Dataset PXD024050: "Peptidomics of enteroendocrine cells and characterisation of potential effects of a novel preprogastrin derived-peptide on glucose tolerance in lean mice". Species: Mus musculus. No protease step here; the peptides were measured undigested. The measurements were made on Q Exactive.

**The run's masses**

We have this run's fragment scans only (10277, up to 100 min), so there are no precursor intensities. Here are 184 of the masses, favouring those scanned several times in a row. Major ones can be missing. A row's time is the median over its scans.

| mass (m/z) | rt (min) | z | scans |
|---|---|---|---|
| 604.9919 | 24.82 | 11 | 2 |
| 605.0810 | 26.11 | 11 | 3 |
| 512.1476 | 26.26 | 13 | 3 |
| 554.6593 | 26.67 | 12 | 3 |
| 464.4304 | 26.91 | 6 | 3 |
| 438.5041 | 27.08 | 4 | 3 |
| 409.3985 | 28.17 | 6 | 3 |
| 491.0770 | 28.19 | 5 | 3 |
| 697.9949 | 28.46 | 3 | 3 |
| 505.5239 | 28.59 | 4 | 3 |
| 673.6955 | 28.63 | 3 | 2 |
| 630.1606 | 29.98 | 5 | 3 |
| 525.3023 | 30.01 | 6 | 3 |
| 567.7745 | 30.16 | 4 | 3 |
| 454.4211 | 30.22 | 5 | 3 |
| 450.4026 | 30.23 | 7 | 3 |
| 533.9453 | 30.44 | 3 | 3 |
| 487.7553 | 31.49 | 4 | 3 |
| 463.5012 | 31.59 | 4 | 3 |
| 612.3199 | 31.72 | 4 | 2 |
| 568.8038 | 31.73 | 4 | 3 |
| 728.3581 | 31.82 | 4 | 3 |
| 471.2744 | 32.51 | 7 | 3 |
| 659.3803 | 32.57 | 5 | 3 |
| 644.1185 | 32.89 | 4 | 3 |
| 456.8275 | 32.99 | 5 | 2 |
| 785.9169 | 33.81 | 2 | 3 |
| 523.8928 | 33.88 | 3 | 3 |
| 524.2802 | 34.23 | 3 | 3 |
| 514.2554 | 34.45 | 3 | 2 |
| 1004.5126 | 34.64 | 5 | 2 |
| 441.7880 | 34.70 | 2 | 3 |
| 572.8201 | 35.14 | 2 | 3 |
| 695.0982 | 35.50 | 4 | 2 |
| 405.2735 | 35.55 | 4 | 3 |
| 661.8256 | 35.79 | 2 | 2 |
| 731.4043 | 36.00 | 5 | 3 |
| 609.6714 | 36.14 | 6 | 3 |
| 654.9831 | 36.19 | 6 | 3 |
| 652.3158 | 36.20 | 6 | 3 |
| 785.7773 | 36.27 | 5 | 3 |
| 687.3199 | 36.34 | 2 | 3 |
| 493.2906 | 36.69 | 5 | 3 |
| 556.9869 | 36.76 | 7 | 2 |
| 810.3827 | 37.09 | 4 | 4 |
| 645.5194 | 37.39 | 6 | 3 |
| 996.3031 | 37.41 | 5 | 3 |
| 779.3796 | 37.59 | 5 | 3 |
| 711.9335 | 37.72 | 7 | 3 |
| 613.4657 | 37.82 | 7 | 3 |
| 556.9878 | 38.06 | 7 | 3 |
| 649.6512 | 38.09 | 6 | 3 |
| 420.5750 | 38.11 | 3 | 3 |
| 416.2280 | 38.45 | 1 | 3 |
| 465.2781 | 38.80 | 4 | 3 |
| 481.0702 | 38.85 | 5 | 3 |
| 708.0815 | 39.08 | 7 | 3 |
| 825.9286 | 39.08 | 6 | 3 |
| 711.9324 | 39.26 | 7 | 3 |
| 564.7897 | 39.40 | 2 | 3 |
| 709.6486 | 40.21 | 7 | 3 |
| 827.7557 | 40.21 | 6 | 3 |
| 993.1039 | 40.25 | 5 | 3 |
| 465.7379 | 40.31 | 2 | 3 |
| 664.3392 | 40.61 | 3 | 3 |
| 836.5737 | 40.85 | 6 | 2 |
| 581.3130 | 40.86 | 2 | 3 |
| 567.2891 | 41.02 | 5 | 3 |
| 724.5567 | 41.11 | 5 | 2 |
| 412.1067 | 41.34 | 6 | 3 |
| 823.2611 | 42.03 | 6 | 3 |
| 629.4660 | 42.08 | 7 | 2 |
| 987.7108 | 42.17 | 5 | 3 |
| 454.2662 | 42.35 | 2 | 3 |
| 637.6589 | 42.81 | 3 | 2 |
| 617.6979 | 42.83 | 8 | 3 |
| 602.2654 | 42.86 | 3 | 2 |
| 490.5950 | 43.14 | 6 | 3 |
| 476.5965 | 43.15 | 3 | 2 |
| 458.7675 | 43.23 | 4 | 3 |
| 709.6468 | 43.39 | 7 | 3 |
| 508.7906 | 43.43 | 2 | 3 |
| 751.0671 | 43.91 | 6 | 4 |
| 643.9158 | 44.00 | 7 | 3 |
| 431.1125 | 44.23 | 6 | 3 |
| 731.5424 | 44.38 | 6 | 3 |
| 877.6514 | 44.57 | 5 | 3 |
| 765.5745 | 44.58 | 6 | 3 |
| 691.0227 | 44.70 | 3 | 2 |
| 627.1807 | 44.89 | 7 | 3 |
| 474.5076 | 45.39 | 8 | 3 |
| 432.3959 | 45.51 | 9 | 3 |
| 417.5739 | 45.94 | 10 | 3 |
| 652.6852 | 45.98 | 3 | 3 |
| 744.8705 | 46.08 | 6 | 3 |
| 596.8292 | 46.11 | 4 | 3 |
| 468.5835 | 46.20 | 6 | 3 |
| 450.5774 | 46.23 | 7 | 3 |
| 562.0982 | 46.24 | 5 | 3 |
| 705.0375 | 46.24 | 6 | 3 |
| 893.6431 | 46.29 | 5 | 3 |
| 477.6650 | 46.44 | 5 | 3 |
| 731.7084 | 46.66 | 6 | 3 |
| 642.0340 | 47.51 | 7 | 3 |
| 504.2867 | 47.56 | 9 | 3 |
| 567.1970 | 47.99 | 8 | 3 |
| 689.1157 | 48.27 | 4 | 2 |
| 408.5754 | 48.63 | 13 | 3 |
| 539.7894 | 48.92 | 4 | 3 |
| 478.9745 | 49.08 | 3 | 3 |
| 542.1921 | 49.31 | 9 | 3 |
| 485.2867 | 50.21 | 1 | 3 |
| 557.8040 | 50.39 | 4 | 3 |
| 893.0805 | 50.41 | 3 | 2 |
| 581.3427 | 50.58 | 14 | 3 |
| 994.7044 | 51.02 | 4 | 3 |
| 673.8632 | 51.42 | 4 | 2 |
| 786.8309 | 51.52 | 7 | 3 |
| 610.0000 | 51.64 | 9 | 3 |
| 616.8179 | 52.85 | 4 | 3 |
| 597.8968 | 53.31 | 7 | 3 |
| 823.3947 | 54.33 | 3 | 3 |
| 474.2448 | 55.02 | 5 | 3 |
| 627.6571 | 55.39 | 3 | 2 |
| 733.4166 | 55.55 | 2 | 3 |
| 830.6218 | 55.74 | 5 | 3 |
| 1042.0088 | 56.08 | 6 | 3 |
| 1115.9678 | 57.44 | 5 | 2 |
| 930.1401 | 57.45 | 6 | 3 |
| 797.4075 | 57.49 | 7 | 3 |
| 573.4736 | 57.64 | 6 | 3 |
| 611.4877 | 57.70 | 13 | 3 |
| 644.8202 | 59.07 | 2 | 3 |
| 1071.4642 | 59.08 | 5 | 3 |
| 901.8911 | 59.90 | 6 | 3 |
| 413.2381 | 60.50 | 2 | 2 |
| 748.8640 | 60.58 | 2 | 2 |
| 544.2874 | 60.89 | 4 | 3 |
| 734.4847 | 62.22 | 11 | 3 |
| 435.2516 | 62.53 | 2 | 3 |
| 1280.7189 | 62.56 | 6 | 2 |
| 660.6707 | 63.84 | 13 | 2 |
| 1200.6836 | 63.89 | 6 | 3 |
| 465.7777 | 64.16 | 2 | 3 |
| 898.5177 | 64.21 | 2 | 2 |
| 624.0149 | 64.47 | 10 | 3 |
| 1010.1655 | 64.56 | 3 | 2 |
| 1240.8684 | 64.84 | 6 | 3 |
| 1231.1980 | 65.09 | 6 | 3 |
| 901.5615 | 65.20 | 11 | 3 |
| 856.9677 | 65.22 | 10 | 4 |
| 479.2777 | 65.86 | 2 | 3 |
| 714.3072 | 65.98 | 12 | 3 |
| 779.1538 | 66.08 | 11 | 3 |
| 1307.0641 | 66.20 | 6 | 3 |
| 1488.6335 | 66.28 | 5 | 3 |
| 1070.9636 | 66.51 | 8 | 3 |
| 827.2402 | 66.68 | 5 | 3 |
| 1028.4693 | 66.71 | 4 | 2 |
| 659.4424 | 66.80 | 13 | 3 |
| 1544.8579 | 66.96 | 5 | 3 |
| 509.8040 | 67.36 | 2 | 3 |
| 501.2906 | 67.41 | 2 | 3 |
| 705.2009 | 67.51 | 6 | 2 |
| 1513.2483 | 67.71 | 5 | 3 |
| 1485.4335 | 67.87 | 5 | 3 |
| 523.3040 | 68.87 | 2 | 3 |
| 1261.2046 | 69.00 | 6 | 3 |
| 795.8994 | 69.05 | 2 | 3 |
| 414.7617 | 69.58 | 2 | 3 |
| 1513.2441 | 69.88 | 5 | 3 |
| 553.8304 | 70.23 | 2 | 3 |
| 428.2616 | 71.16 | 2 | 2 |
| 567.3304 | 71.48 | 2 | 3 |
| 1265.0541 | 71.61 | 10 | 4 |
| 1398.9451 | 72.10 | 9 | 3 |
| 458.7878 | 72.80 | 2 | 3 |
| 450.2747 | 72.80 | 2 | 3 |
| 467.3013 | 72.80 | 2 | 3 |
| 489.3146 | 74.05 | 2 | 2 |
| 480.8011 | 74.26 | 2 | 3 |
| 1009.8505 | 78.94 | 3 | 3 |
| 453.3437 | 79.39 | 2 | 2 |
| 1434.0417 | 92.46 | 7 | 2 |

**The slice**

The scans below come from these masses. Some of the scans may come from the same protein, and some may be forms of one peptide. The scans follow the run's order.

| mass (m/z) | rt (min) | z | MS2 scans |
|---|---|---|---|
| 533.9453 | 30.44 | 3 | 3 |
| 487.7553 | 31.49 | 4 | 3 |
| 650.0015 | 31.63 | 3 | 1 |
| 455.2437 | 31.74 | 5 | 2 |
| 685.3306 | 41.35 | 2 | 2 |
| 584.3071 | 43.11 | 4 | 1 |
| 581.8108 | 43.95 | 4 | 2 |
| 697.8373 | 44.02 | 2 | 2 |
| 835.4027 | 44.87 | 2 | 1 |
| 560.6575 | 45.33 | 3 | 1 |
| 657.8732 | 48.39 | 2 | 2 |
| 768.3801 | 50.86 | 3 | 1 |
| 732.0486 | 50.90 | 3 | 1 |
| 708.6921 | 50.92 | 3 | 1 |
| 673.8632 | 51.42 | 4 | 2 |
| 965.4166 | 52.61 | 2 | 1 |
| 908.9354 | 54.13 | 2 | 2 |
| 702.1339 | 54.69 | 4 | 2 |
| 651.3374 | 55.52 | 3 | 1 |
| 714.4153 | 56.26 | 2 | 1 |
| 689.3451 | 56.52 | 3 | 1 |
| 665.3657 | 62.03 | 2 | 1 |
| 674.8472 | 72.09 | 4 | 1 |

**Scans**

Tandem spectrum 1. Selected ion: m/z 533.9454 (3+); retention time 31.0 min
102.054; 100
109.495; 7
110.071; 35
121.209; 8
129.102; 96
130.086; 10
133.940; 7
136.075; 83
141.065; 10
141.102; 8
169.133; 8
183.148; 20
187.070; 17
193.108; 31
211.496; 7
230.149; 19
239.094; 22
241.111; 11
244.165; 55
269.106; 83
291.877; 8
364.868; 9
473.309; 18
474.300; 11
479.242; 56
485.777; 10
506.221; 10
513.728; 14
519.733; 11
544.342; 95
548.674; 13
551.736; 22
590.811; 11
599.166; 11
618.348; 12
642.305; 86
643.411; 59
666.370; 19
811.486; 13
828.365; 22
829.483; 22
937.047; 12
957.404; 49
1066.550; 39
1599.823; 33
Best hit: HMPLYEGEVATKPK (99%)
Annotated peaks:
102.054,Imm-E
129.102,y1-H2O
544.342,y5
642.305,b5
136.075,Imm-Y
269.106,b2
643.411,y6
479.242,b4
244.165,y2
957.404,b8
110.071,Imm-H
1599.823,prec
828.365,b7
829.483,y8
230.149,int(TK)
666.370,y12 2+
473.309,y4
187.070,int(EG)
519.733,b9-H2O 2+
241.111,a2
130.086,y1-NH3

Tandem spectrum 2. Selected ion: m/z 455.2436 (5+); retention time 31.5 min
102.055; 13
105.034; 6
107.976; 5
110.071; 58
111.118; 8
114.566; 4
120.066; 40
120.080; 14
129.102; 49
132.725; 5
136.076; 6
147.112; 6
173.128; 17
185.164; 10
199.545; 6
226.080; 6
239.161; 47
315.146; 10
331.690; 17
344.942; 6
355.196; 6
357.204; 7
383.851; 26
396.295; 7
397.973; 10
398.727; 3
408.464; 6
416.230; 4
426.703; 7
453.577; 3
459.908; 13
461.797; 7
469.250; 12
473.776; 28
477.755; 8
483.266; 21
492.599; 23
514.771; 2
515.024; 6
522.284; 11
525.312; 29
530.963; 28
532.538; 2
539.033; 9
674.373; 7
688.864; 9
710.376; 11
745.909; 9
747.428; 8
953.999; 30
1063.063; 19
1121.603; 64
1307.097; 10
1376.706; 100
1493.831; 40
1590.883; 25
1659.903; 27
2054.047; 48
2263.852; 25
Best hit: RAPSIHGGSGGRGVSVSSTRFVT (90%)
Annotated peaks:
1376.706,b15
1121.603,y11-H2O
110.071,Imm-H
2054.047,b21
120.066,y1
953.999,b20 2+
525.312,b5
492.599,b16 3+
331.690,b6 2+
120.080,Imm-F
102.055,y1-H2O
710.376,y6
688.864,b15 2+

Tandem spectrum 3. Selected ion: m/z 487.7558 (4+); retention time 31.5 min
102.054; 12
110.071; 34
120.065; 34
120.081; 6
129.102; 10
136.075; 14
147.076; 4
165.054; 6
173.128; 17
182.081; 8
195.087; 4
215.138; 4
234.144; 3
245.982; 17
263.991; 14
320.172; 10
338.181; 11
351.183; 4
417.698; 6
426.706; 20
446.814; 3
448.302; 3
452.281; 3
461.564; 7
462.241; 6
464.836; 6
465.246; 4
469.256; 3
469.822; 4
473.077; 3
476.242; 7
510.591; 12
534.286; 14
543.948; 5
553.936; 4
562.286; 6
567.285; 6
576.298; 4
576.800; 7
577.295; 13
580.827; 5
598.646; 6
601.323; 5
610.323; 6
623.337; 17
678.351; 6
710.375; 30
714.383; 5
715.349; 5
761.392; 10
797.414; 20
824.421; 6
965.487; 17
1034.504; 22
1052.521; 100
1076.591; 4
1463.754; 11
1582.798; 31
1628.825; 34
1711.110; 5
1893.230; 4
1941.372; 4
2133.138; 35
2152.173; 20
Compared with scan 2, the neutral mass is about 324.19 Da lighter. The peaks in common include that scan's y1 and y6. Moved by the same mass: scan 2's b15 to 1052.521 (b12 here).
Best hit: SIHGGSGGRGVSVSSTRFVT (90%)
Annotated peaks:
1052.521,b12
120.065,y1
110.071,Imm-H
1582.798,b17
710.375,y6
1034.504,b12-H2O
797.414,y7
173.128,a2
965.487,b11
577.295,b18 3+
102.054,y1-H2O
338.181,b3
320.172,b3-H2O
476.242,b16 3+
610.323,b19 3+
120.081,Imm-F
576.298,b13 2+
195.087,int(HG)

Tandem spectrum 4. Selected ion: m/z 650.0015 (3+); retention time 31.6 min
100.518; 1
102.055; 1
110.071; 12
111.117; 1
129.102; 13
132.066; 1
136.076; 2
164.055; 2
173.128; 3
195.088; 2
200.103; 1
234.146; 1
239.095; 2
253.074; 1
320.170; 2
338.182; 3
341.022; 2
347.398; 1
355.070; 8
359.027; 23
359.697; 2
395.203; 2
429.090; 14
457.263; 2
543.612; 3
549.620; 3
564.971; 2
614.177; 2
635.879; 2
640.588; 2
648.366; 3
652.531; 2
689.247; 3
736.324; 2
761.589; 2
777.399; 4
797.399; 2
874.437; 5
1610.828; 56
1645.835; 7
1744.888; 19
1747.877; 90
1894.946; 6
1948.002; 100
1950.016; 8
Best hit: SIHGGSGGRGVSVSSTRFVT (90%)
Annotated peaks:
1948.002,prec
1747.877,y18
1610.828,y17
110.071,Imm-H
874.437,y18 2+
777.399,y16 2+
338.182,b3
173.128,a2
648.366,y12 2+
797.399,y7
195.088,int(HG)
395.203,b4
320.170,b3-H2O
102.055,y1-H2O

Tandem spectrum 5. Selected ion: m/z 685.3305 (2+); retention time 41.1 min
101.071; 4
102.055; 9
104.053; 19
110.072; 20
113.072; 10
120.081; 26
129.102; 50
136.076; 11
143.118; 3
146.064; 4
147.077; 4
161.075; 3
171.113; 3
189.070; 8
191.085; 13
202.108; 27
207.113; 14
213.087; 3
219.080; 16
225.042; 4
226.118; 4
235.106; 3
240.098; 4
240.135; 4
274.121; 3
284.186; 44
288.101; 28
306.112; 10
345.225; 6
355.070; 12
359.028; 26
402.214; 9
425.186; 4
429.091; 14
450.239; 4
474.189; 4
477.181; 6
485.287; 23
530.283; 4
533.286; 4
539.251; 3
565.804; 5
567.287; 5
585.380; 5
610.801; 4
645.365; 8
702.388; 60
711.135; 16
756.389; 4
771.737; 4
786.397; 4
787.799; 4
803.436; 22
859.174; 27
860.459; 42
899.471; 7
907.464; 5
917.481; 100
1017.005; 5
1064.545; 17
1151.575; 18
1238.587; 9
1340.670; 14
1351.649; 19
Best hit: MSSFGGTGGGSVRIG (99%)
Annotated peaks:
917.481,y11
702.388,y8
860.459,y10
288.101,b3-H2O
120.081,Imm-F
803.436,y9
104.053,Imm-M
1151.575,y13
1064.545,y12
219.080,b2
207.113,int(SF-CO)
191.085,a2
306.112,b3
645.365,y7
899.471,y11-H2O
345.225,y3
567.287,y13-H2O 2+
450.239,y11-H2O 2+
610.801,y14-H2O 2+
235.106,int(SF)
171.113,y2-H2O

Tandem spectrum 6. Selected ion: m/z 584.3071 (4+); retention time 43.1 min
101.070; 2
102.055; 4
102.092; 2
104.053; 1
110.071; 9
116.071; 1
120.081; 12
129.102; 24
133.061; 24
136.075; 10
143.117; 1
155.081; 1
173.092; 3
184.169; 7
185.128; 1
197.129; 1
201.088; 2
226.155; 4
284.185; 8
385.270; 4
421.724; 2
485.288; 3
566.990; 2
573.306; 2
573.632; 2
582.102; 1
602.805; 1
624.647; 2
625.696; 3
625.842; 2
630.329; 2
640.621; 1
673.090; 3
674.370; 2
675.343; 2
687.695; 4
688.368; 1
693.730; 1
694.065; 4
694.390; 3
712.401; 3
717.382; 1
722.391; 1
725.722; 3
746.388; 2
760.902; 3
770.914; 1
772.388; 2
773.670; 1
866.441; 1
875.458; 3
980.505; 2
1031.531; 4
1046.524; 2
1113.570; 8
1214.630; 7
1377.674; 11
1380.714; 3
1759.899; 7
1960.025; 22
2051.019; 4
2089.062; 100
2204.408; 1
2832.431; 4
Best hit: AEKNRKDAEATYLARIEELN (90%)
Annotated peaks:
2089.062,b18
133.061,y1
1960.025,b17
1377.674,b12
136.075,Imm-Y
1113.570,b10
1214.630,b11
102.055,Imm-E
173.092,a2
573.306,b15 3+
421.724,b7 2+
772.388,b14-H2O 2+
980.505,b17 2+
201.088,b2
185.128,int(LA)
602.805,y10-NH3 2+

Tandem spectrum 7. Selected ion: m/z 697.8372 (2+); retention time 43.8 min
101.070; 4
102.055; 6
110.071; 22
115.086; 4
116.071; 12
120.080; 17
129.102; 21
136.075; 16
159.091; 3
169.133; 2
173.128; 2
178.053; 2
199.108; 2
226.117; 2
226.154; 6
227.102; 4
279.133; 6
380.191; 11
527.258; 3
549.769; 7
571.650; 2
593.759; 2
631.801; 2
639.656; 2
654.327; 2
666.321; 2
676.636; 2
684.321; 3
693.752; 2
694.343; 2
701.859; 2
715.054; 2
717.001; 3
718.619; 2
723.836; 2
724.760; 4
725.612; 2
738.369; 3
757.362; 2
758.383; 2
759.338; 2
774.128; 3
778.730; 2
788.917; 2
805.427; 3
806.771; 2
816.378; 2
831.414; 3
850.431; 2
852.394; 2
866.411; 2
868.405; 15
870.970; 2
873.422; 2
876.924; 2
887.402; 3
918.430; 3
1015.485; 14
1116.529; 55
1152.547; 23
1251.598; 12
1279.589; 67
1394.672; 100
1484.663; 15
Best hit: (+42.01)-SIHFSSRSTAYP (99%)
Annotated peaks:
1394.672,prec
1279.589,b11
1116.529,b10
1152.547,y10
110.071,Imm-H
120.080,Imm-F
136.075,Imm-Y
868.405,y8
1015.485,y9
1251.598,a11
116.071,y1
380.191,b3
549.769,b10-H2O 2+
279.133,y2
102.055,a1
527.258,b4
631.801,b11-NH3 2+
694.343,y6

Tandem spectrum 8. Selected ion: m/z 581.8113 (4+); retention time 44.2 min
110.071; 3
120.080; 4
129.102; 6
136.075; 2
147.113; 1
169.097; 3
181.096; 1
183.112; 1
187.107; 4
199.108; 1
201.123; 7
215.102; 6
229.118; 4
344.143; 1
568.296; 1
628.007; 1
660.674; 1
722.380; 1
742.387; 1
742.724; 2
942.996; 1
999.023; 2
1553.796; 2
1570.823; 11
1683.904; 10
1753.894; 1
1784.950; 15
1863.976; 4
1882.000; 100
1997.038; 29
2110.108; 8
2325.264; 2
Best hit: VDIDPTIQQVRQEEREQIK (90%)
Annotated peaks:
1882.000,y15
1997.038,y16
1784.950,y14
1570.823,y12
1683.904,y13
2110.108,y17
201.123,int(DI-CO)
215.102,b2
129.102,y1-H2O
187.107,a2
1863.976,y15-H2O
229.118,int(DI)
1553.796,y12-NH3
742.724,y18 3+ isotope
999.023,y16 2+
147.113,y1
199.108,int(PT)
344.143,int(DID)
628.007,y15 3+
742.387,y18 3+
181.096,int(PT-H2O)

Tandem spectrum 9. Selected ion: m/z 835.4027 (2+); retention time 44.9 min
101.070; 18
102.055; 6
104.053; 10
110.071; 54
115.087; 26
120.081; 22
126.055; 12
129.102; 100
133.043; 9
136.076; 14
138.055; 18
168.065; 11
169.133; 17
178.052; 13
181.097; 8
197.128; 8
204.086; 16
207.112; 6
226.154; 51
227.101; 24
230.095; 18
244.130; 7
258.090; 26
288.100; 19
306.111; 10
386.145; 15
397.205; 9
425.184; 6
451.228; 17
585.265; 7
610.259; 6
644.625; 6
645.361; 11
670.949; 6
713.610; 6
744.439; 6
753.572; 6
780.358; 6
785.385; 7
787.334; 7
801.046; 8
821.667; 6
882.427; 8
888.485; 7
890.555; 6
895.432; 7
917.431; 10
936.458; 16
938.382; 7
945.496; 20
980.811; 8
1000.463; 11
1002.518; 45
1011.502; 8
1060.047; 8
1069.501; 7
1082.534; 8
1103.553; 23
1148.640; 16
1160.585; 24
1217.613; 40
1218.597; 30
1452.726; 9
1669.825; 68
Against scan 5, the neutral mass is about 300.14 Da heavier. Shared peaks include scan 5's b3. Moved by the same mass: scan 5's y3 to 645.361 (y7 here), y7 to 945.496 (y11 here), y8 to 1002.518 (y12 here), y10 to 1160.585 (y14 here), y11 to 1217.613 (y15 here).
Best hit: MSSFGGTGGGSVRIGSGGV (90%)
Annotated peaks:
1002.518,y12
1217.613,y15
1160.585,y14
1103.553,y13
120.081,Imm-F
945.496,y11
288.100,b3-H2O
645.361,y7
104.053,Imm-M
306.111,b3
888.485,y10
744.439,y8

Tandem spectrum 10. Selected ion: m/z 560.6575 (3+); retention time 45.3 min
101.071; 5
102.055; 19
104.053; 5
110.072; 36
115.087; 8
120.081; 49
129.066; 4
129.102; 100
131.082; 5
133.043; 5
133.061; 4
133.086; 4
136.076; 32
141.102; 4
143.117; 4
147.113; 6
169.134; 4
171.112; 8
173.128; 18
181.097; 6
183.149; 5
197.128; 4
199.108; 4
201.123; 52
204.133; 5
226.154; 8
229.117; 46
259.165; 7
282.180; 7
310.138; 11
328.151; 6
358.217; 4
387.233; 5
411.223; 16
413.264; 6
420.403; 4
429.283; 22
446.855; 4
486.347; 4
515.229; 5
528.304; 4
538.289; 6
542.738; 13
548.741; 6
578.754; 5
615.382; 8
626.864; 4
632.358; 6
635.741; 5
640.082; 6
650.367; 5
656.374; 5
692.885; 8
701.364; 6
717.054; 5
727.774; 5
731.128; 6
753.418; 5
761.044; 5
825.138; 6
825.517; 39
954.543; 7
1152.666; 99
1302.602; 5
Best hit: VEVTVPTEPLSVPKGK (99%)
Annotated peaks:
129.102,y1-H2O
1152.666,y11
201.123,a2
229.117,b2
825.517,y8
429.283,y4
102.055,Imm-E
411.223,b4-H2O
310.138,int(PTE-H2O)
615.382,y6
328.151,int(PTE)
147.113,y1
413.264,y8 2+
538.289,int(PTEPL)
204.133,y2
528.304,b5

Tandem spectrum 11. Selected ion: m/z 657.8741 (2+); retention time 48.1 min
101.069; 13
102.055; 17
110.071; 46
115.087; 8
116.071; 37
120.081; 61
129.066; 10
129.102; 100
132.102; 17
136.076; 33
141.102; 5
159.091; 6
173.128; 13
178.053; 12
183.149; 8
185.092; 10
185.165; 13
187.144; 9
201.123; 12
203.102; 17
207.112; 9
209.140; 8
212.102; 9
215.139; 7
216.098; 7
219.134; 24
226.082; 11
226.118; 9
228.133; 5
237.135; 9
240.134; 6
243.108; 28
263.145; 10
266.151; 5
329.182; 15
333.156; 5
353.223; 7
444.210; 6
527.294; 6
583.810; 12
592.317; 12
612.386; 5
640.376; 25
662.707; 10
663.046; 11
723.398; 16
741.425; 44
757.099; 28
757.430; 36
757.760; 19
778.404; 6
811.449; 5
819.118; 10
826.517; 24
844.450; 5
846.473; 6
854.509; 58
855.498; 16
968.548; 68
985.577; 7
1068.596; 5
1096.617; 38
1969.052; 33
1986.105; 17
Best hit: AGIREITINQSL (99%)
Annotated peaks:
968.548,b9
854.509,b8
741.425,b7
1096.617,b10
640.376,b6
219.134,y2
826.517,a8
102.055,Imm-E
132.102,y1
329.182,y3-H2O
101.069,a2
201.123,y2-H2O
583.810,b11-NH3 2+
129.066,b2
527.294,b5
444.210,y4-NH3
612.386,a6

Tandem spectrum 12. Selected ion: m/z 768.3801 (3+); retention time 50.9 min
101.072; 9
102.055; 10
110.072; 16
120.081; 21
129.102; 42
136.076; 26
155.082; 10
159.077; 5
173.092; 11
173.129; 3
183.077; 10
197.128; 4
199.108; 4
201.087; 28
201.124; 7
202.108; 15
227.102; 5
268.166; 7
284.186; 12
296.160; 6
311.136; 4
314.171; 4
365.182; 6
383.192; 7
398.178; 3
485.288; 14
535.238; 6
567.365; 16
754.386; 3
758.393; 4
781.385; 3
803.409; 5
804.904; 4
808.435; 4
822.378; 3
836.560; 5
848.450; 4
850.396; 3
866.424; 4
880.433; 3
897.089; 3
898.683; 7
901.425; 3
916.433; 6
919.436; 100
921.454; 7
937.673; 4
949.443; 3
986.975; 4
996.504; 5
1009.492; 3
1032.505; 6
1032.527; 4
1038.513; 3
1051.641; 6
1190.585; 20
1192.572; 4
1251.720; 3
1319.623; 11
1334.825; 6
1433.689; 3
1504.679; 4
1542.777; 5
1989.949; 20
Best hit: EAISADGVQLEGTLPSSIHAGHN (90%)
Annotated peaks:
919.436,y9
201.087,b2
1989.949,y20
1190.585,y12
110.072,Imm-H
1319.623,y13
173.092,a2
183.077,b2-H2O
102.055,a1
101.072,Imm-Q
383.192,b4-H2O
201.124,int(IS)
535.238,y5
916.433,y18 2+
296.160,b3-H2O
159.077,int(SA)
1542.777,y15-H2O
314.171,b3
1032.527,y10
986.975,y20-NH3 2+
901.425,y9-H2O
173.129,int(IS-CO)
398.178,y4
822.378,y8

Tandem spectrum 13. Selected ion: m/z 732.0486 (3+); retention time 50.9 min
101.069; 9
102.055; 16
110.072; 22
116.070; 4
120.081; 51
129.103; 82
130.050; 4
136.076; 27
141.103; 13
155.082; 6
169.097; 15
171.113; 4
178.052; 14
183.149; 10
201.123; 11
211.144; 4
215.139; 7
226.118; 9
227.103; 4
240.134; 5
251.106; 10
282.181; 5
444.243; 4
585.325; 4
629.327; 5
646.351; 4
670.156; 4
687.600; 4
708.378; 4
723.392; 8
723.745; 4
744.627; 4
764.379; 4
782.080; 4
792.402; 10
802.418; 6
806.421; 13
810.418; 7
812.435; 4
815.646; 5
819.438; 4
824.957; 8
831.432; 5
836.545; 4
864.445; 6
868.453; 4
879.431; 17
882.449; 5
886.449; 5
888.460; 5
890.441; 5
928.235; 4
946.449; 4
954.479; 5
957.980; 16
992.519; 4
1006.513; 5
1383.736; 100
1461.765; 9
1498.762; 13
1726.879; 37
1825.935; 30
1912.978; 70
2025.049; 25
Best hit: APLSVDIDPTIQQVRQEER (90%)
Annotated peaks:
1383.736,y11
1912.978,y16
1726.879,y14
1825.935,y15
102.055,Imm-E
169.097,b2
1498.762,y12
141.103,a2
806.421,y13 2+
282.181,b3
708.378,y18 3+

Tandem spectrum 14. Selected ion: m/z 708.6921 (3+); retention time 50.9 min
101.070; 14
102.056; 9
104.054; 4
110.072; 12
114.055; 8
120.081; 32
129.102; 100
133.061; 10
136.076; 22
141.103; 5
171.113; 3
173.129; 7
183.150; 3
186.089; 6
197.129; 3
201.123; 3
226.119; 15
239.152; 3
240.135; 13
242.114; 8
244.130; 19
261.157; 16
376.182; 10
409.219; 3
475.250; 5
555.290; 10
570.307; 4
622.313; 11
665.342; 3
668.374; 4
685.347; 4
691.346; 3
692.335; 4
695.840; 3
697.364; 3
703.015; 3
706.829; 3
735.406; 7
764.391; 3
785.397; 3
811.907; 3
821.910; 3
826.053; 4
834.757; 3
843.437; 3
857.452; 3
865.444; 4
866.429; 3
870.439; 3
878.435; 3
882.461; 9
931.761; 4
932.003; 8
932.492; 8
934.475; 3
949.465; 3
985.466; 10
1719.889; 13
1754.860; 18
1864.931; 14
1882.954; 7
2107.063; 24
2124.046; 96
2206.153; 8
Best hit: (+42.01)-AQKGQLSDDEKFLFVDKN (99%)
Annotated peaks:
120.081,Imm-F
244.130,y2-NH3
1754.860,y15
261.157,y2
101.070,Imm-Q
1864.931,y16-H2O
622.313,y5
985.466,b9
133.061,y1
376.182,y3
555.290,b5
882.461,y7
102.056,Imm-E
114.055,b1
242.114,b2
735.406,y6
1882.954,y16
475.250,y4
570.307,y9 2+
685.347,y11 2+
668.374,b6
865.444,y7-NH3
870.439,b8
866.429,b15-NH3 2+
785.397,y13 2+
703.015,prec-NH3 3+
409.219,b4-H2O

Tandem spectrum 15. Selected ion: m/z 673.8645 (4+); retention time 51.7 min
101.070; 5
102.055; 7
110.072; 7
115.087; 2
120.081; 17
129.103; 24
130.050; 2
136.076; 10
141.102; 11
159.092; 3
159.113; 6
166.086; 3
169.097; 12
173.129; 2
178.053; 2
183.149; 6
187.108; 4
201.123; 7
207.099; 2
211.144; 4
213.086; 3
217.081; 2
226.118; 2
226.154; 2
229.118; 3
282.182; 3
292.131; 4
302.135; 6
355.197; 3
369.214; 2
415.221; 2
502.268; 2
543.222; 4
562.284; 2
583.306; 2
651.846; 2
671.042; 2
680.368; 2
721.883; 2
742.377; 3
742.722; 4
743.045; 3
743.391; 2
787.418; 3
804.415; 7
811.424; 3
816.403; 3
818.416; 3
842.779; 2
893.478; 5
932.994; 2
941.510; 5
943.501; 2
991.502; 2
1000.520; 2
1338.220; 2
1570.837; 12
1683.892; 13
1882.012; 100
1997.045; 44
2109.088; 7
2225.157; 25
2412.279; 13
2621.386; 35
Relative to scan 8, the neutral mass is about 368.21 Da heavier. Recurring here: that scan's y12, y13, y15, y16 and y18 3+. Moved by the same mass: that scan's b2 to 583.306 (b6 here).
Best hit: APLSVDIDPTIQQVRQEEREQIK (99%)
Annotated peaks:
1882.012,y15
1997.045,y16
2621.386,y22
2225.157,y18
129.103,y1-H2O
1683.892,y13
169.097,b2
1570.837,y12
141.102,a2
201.123,int(LS)
804.415,y20 3+
102.055,Imm-E
159.113,int(SV-CO)
183.149,int(PL-CO)
302.135,int(SVD)
101.070,Imm-Q
941.510,y15 2+
211.144,int(PL)
187.108,int(SV)
282.182,b3
229.118,int(DI)
742.377,y18 3+
811.424,b8
213.086,int(DP)
932.994,y15-NH3 2+
583.306,b6
173.129,int(LS-CO)
369.214,b4
991.502,b10-H2O
415.221,int(LSVD)
721.883,y11 2+

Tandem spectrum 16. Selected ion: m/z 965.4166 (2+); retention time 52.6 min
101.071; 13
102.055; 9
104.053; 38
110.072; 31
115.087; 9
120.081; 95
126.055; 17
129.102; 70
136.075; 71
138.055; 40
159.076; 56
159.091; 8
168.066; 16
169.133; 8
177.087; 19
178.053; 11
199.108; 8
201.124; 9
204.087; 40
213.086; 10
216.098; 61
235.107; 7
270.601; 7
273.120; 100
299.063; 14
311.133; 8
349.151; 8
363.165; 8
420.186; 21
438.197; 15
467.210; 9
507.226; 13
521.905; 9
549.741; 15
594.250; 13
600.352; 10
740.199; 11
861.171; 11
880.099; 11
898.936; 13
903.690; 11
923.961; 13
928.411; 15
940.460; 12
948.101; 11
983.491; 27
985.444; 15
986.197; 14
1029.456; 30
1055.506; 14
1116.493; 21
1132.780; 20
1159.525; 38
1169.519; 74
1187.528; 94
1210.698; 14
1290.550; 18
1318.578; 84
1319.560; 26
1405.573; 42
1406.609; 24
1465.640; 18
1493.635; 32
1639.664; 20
Best hit: (+42.01)-TSYSYRQTSAMSSFGGTG (90%)
Annotated peaks:
273.120,y4-H2O
120.081,Imm-F
1187.528,b10
1318.578,b11
1169.519,b10-H2O
136.075,Imm-Y
216.098,y3-H2O
159.076,y2-H2O
104.053,Imm-M
1029.456,b8
1116.493,b9
420.186,y5-H2O
177.087,y2
928.411,b7
438.197,y5
549.741,b9-H2O 2+
594.250,y7-H2O
101.071,Imm-Q
213.086,b2-H2O
363.165,int(FGGT)
349.151,int(SFGG)
235.107,int(SF)

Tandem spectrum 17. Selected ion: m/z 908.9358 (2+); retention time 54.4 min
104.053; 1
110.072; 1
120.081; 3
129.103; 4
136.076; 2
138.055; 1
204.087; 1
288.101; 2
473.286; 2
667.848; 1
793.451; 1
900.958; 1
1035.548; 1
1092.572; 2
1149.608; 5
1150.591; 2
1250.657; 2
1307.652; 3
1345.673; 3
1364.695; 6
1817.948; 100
Against scan 9, the neutral mass is about 147.07 Da heavier. Shifted by that mass: that scan's y10 to 1035.548 (y11 here), y11 to 1092.572 (y12 here), y12 to 1149.608 (y13 here), y14 to 1307.652 (y15 here), y15 to 1364.695 (y16 here).
Best hit: MSSFGGTGGGSVRIGSGGVF (90%)
Annotated peaks:
1364.695,y16
1149.608,y13
1307.652,y15
120.081,Imm-F
1092.572,y12
288.101,b3-H2O
1250.657,y14
1035.548,y11
104.053,Imm-M

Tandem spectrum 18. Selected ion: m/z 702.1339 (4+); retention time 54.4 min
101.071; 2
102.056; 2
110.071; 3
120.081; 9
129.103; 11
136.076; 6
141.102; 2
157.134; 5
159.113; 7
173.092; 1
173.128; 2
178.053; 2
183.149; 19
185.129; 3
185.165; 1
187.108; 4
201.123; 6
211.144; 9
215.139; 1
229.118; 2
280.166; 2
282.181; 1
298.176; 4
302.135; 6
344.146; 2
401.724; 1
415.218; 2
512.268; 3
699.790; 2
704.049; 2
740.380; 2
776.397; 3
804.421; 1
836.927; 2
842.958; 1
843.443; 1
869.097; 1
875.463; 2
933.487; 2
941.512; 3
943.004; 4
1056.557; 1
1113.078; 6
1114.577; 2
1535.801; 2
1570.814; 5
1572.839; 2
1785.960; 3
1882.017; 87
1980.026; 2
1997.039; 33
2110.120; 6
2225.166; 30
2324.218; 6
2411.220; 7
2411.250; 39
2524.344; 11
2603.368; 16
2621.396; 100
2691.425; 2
Against scan 15, this peptide measures about 113.08 Da heavier. Shared peaks include scan 15's y12, y15, y15 2+, y16, y18, y20 3+ and y22. Moved by the same mass: that scan's b2 to 282.181 (b3 here).
Best hit: LAPLSVDIDPTIQQVRQEEREQIK (90%)
Annotated peaks:
2621.396,y22
1882.017,y15
2411.250,y20
1997.039,y16
2225.166,y18
183.149,int(PL-CO)
2603.368,y22-H2O
129.103,y1-H2O
2524.344,y21
211.144,int(PL)
159.113,int(SV-CO)
2110.120,y17
2324.218,y19
302.135,int(SVD)
1113.078,y18 2+
201.123,int(LS)
1570.814,y12
157.134,a2
187.108,int(SV)
298.176,int(PLS)
185.129,b2
941.512,y15 2+
512.268,int(PLSVD)
229.118,int(DI)
102.056,Imm-E
173.128,int(LS-CO)
704.049,y17 3+
101.071,Imm-Q
415.218,int(LSVD)
1980.026,y16-NH3
280.166,int(PLS-H2O)
344.146,int(DID)
282.181,b3
804.421,y20 3+
401.724,y6 2+
215.139,int(TI)

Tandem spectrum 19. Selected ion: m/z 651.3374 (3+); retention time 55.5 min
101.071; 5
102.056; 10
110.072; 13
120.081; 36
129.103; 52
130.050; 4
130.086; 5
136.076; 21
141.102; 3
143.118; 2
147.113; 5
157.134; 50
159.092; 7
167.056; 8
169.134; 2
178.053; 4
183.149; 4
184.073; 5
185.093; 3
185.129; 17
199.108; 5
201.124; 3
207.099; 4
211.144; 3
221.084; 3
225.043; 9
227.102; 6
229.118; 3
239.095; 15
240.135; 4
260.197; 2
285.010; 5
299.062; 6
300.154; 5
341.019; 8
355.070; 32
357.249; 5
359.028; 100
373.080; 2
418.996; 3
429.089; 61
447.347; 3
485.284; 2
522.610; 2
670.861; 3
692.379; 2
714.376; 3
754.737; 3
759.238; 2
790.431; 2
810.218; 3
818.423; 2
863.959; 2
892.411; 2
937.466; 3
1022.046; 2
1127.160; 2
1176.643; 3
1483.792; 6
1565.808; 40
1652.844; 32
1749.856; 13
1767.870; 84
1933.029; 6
Best hit: AIDSPEYTWVRYNPLK (90%)
Annotated peaks:
1767.870,y14
129.103,y1-H2O
157.134,a2
1565.808,y12
1652.844,y13
136.076,Imm-Y
185.129,b2
1749.856,y14-H2O
102.056,Imm-E
159.092,Imm-W
300.154,b3
147.113,y1
357.249,y3
130.086,y1-NH3
1176.643,y9
260.197,y2

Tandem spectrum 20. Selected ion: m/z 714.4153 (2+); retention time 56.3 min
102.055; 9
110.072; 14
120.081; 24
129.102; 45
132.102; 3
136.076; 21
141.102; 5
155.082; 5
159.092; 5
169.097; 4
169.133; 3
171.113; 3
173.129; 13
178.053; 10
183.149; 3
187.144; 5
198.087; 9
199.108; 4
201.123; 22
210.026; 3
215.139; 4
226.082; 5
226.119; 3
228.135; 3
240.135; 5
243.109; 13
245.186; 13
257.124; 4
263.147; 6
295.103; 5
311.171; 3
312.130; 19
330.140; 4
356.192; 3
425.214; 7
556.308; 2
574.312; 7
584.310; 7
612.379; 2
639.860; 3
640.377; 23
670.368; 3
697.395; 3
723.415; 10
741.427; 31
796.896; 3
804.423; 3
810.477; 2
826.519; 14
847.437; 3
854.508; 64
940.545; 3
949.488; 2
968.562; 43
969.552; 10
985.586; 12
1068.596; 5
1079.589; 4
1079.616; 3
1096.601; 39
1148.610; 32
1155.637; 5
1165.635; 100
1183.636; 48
Relative to scan 11, this peptide measures about 113.08 Da heavier. Recurring here: that scan's b6, b7, b8, b9, b10 and y1.
Best hit: AGIREITINQSLL (99%)
Annotated peaks:
1165.635,b11-H2O
854.508,b8
1183.636,b11
968.562,b9
1096.601,b10
741.427,b7
640.377,b6
201.123,int(SL)
312.130,int(NQS-H2O)
826.519,a8
243.109,int(NQ)
245.186,y2
173.129,int(SL-CO)
723.415,b7-H2O
102.055,Imm-E
574.312,y5
187.144,int(IT-CO)
330.140,int(NQS)
215.139,int(IT)
1079.589,b10-NH3
228.135,int(IN)
132.102,y1
670.368,y6-NH3
356.192,int(INQ)
171.113,int(GI)
639.860,b12-H2O 2+
612.379,a6
556.308,y5-H2O

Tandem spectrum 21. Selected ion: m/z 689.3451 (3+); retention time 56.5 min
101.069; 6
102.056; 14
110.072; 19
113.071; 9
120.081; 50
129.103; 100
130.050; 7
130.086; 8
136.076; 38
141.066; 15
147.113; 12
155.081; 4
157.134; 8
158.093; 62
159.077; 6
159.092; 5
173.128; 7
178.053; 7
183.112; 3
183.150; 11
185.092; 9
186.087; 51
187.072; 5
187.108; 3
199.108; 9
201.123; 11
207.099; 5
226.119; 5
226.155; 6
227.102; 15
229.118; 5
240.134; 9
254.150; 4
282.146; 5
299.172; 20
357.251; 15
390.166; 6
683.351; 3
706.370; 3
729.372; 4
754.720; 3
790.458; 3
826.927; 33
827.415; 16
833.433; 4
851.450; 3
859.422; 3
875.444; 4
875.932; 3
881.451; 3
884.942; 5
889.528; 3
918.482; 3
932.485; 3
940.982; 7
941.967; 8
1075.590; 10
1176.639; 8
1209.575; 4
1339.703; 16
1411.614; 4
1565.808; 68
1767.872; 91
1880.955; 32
Compared with scan 19, this peptide measures about 114.02 Da heavier. Shared peaks include scan 19's y1, y3, y12 and y14.
Best hit: NAIDSPEYTWVRYNPLK (90%)
Annotated peaks:
129.103,y1-H2O
1767.872,y14
1565.808,y12
158.093,a2
186.087,b2
136.076,Imm-Y
826.927,y13 2+
1880.955,y15
299.172,b3
1339.703,y10
227.102,int(PE)
357.251,y3
102.056,Imm-E
147.113,y1
201.123,int(ID-CO)
199.108,int(PE-CO)
185.092,int(SP)
130.086,y1-NH3
940.982,y15 2+
390.166,int(PEY)
229.118,int(ID)
282.146,b3-NH3
159.092,Imm-W
889.528,y7
875.932,y14-NH3 2+
683.351,prec-H2O 3+
790.458,y6

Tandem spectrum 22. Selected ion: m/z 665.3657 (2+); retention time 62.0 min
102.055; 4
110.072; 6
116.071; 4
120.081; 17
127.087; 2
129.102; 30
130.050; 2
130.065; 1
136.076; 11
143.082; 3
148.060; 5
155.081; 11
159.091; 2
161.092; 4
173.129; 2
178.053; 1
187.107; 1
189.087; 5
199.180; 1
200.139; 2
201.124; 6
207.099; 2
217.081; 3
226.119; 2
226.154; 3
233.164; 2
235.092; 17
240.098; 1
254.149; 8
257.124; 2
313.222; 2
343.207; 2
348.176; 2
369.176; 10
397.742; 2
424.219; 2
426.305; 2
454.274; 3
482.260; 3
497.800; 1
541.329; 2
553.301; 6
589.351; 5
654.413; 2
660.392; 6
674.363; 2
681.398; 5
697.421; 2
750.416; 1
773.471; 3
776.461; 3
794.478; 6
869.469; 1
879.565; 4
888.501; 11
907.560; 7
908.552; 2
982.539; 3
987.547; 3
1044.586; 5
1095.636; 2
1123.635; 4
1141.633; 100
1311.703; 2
Best hit: STPGVDLAKILSE (99%)
Annotated peaks:
1141.633,y11
235.092,y2
888.501,y8
155.081,int(PG)
369.176,int(PGVD)
254.149,int(PGV)
660.392,y6
201.124,int(LS)
1044.586,y10
148.060,y1
589.351,y5
189.087,b2
102.055,Imm-E
1123.635,y11-H2O
161.092,a2
482.260,int(PGVDL)
773.471,y7
982.539,b10
217.081,y2-H2O
130.050,y1-H2O
348.176,y3
173.129,int(LS-CO)
200.139,int(AK)
1095.636,b11
426.305,int(LAKI)
313.222,int(LAK)
424.219,b5-H2O
127.087,int(PG-CO)
869.469,b9

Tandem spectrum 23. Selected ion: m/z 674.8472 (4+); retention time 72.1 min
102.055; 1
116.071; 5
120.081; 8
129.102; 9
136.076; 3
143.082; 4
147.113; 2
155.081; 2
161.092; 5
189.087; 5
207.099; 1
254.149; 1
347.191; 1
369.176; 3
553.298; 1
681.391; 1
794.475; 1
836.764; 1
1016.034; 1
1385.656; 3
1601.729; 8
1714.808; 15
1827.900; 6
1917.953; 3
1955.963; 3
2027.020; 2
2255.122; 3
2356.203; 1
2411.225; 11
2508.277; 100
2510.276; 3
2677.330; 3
Compared with scan 22, the neutral mass is about 1366.64 Da heavier. Recurring here: scan 22's b2. Shifted by that mass: scan 22's y2 to 1601.729 (y13 here), y3 to 1714.808 (y14 here), y6 to 2027.020 (y17 here), y8 to 2255.122 (y19 here), y10 to 2411.225 (y21 here).
Best hit: STPGVDLAKILSEMRSQYEIMAEK (90%)
Annotated peaks:
2508.277,y22
1714.808,y14
2411.225,y21
129.102,y1-H2O
1601.729,y13
1827.900,y15
161.092,a2
189.087,b2
2255.122,y19
136.076,Imm-Y
1385.656,y11
369.176,int(PGVD)
2027.020,y17
155.081,int(PG)
147.113,y1
836.764,y22 3+
254.149,int(PGV)
553.298,int(PGVDLA)
102.055,Imm-E
347.191,y3

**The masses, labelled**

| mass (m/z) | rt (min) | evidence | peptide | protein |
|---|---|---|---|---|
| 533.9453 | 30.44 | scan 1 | HMPLYEGEVATKPK | Gkn2 |
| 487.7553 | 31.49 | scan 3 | SIHGGSGGRGVSVSSTRFVT | Krt19 (or a close relative) |
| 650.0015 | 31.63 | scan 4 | SIHGGSGGRGVSVSSTRFVT | Krt19 (or a close relative) |
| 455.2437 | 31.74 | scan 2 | RAPSIHGGSGGRGVSVSSTRFVT | Krt19 (or a close relative) |
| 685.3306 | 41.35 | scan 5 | MSSFGGTGGGSVRIG | Krt19 (or a close relative) |
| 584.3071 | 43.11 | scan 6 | AEKNRKDAEATYLARIEELN | Krt19 (or a close relative) |
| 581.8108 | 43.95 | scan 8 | VDIDPTIQQVRQEEREQIK | Krt7 (or a close relative) |
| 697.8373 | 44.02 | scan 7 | (+42.01)-SIHFSSRSTAYP | Krt7 (or a close relative) |
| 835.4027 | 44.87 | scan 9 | MSSFGGTGGGSVRIGSGGV | Krt19 (or a close relative) |
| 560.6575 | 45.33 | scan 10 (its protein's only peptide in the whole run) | VEVTVPTEPLSVPKGK | Vsig2 (rests on one peptide) |
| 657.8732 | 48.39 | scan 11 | AGIREITINQSL | Krt7 (or a close relative) |
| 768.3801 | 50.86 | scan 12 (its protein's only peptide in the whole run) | EAISADGVQLEGTLPSSIHAGHN | Vsig1 (rests on one peptide) |
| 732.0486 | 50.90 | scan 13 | APLSVDIDPTIQQVRQEER | Krt7 (or a close relative) |
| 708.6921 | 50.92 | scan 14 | (+42.01)-AQKGQLSDDEKFLFVDKN | Myh11 |
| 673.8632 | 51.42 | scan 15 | APLSVDIDPTIQQVRQEEREQIK | Krt7 (or a close relative) |
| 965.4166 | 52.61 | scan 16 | (+42.01)-TSYSYRQTSAMSSFGGTG | Krt19 (or a close relative) |
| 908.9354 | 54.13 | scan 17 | MSSFGGTGGGSVRIGSGGVF | Krt19 (or a close relative) |
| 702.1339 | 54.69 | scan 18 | LAPLSVDIDPTIQQVRQEEREQIK | Krt7 (or a close relative) |
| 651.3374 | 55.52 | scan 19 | AIDSPEYTWVRYNPLK | Gkn2 |
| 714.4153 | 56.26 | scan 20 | AGIREITINQSLL | Krt7 (or a close relative) |
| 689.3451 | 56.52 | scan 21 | NAIDSPEYTWVRYNPLK | Gkn2 |
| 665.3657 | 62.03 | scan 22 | STPGVDLAKILSE | Krt19 (or a close relative) |
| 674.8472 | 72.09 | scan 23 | STPGVDLAKILSEMRSQYEIMAEK | Krt19 (or a close relative) |

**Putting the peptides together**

- Scans 1, 19 and 21: 3 peptides of Gastrokine-2 (Gkn2, Q9CQS6). These scans cover residues 108-124 and 145-158 of its 184 residues.
- Scans 2, 3, 4, 5, 6, 9, 16, 17, 22 and 23: 9 peptides of Keratin, type I cytoskeletal 19 (Krt19, P19001). These scans cover residues 2-54 and 242-282 of its 403 residues.
- Scans 7, 8, 11, 13, 15, 18 and 20: 7 peptides of Keratin, type II cytoskeletal 7 (Krt7, Q9DCV7). These scans cover residues 2-13 and 55-90 of its 457 residues.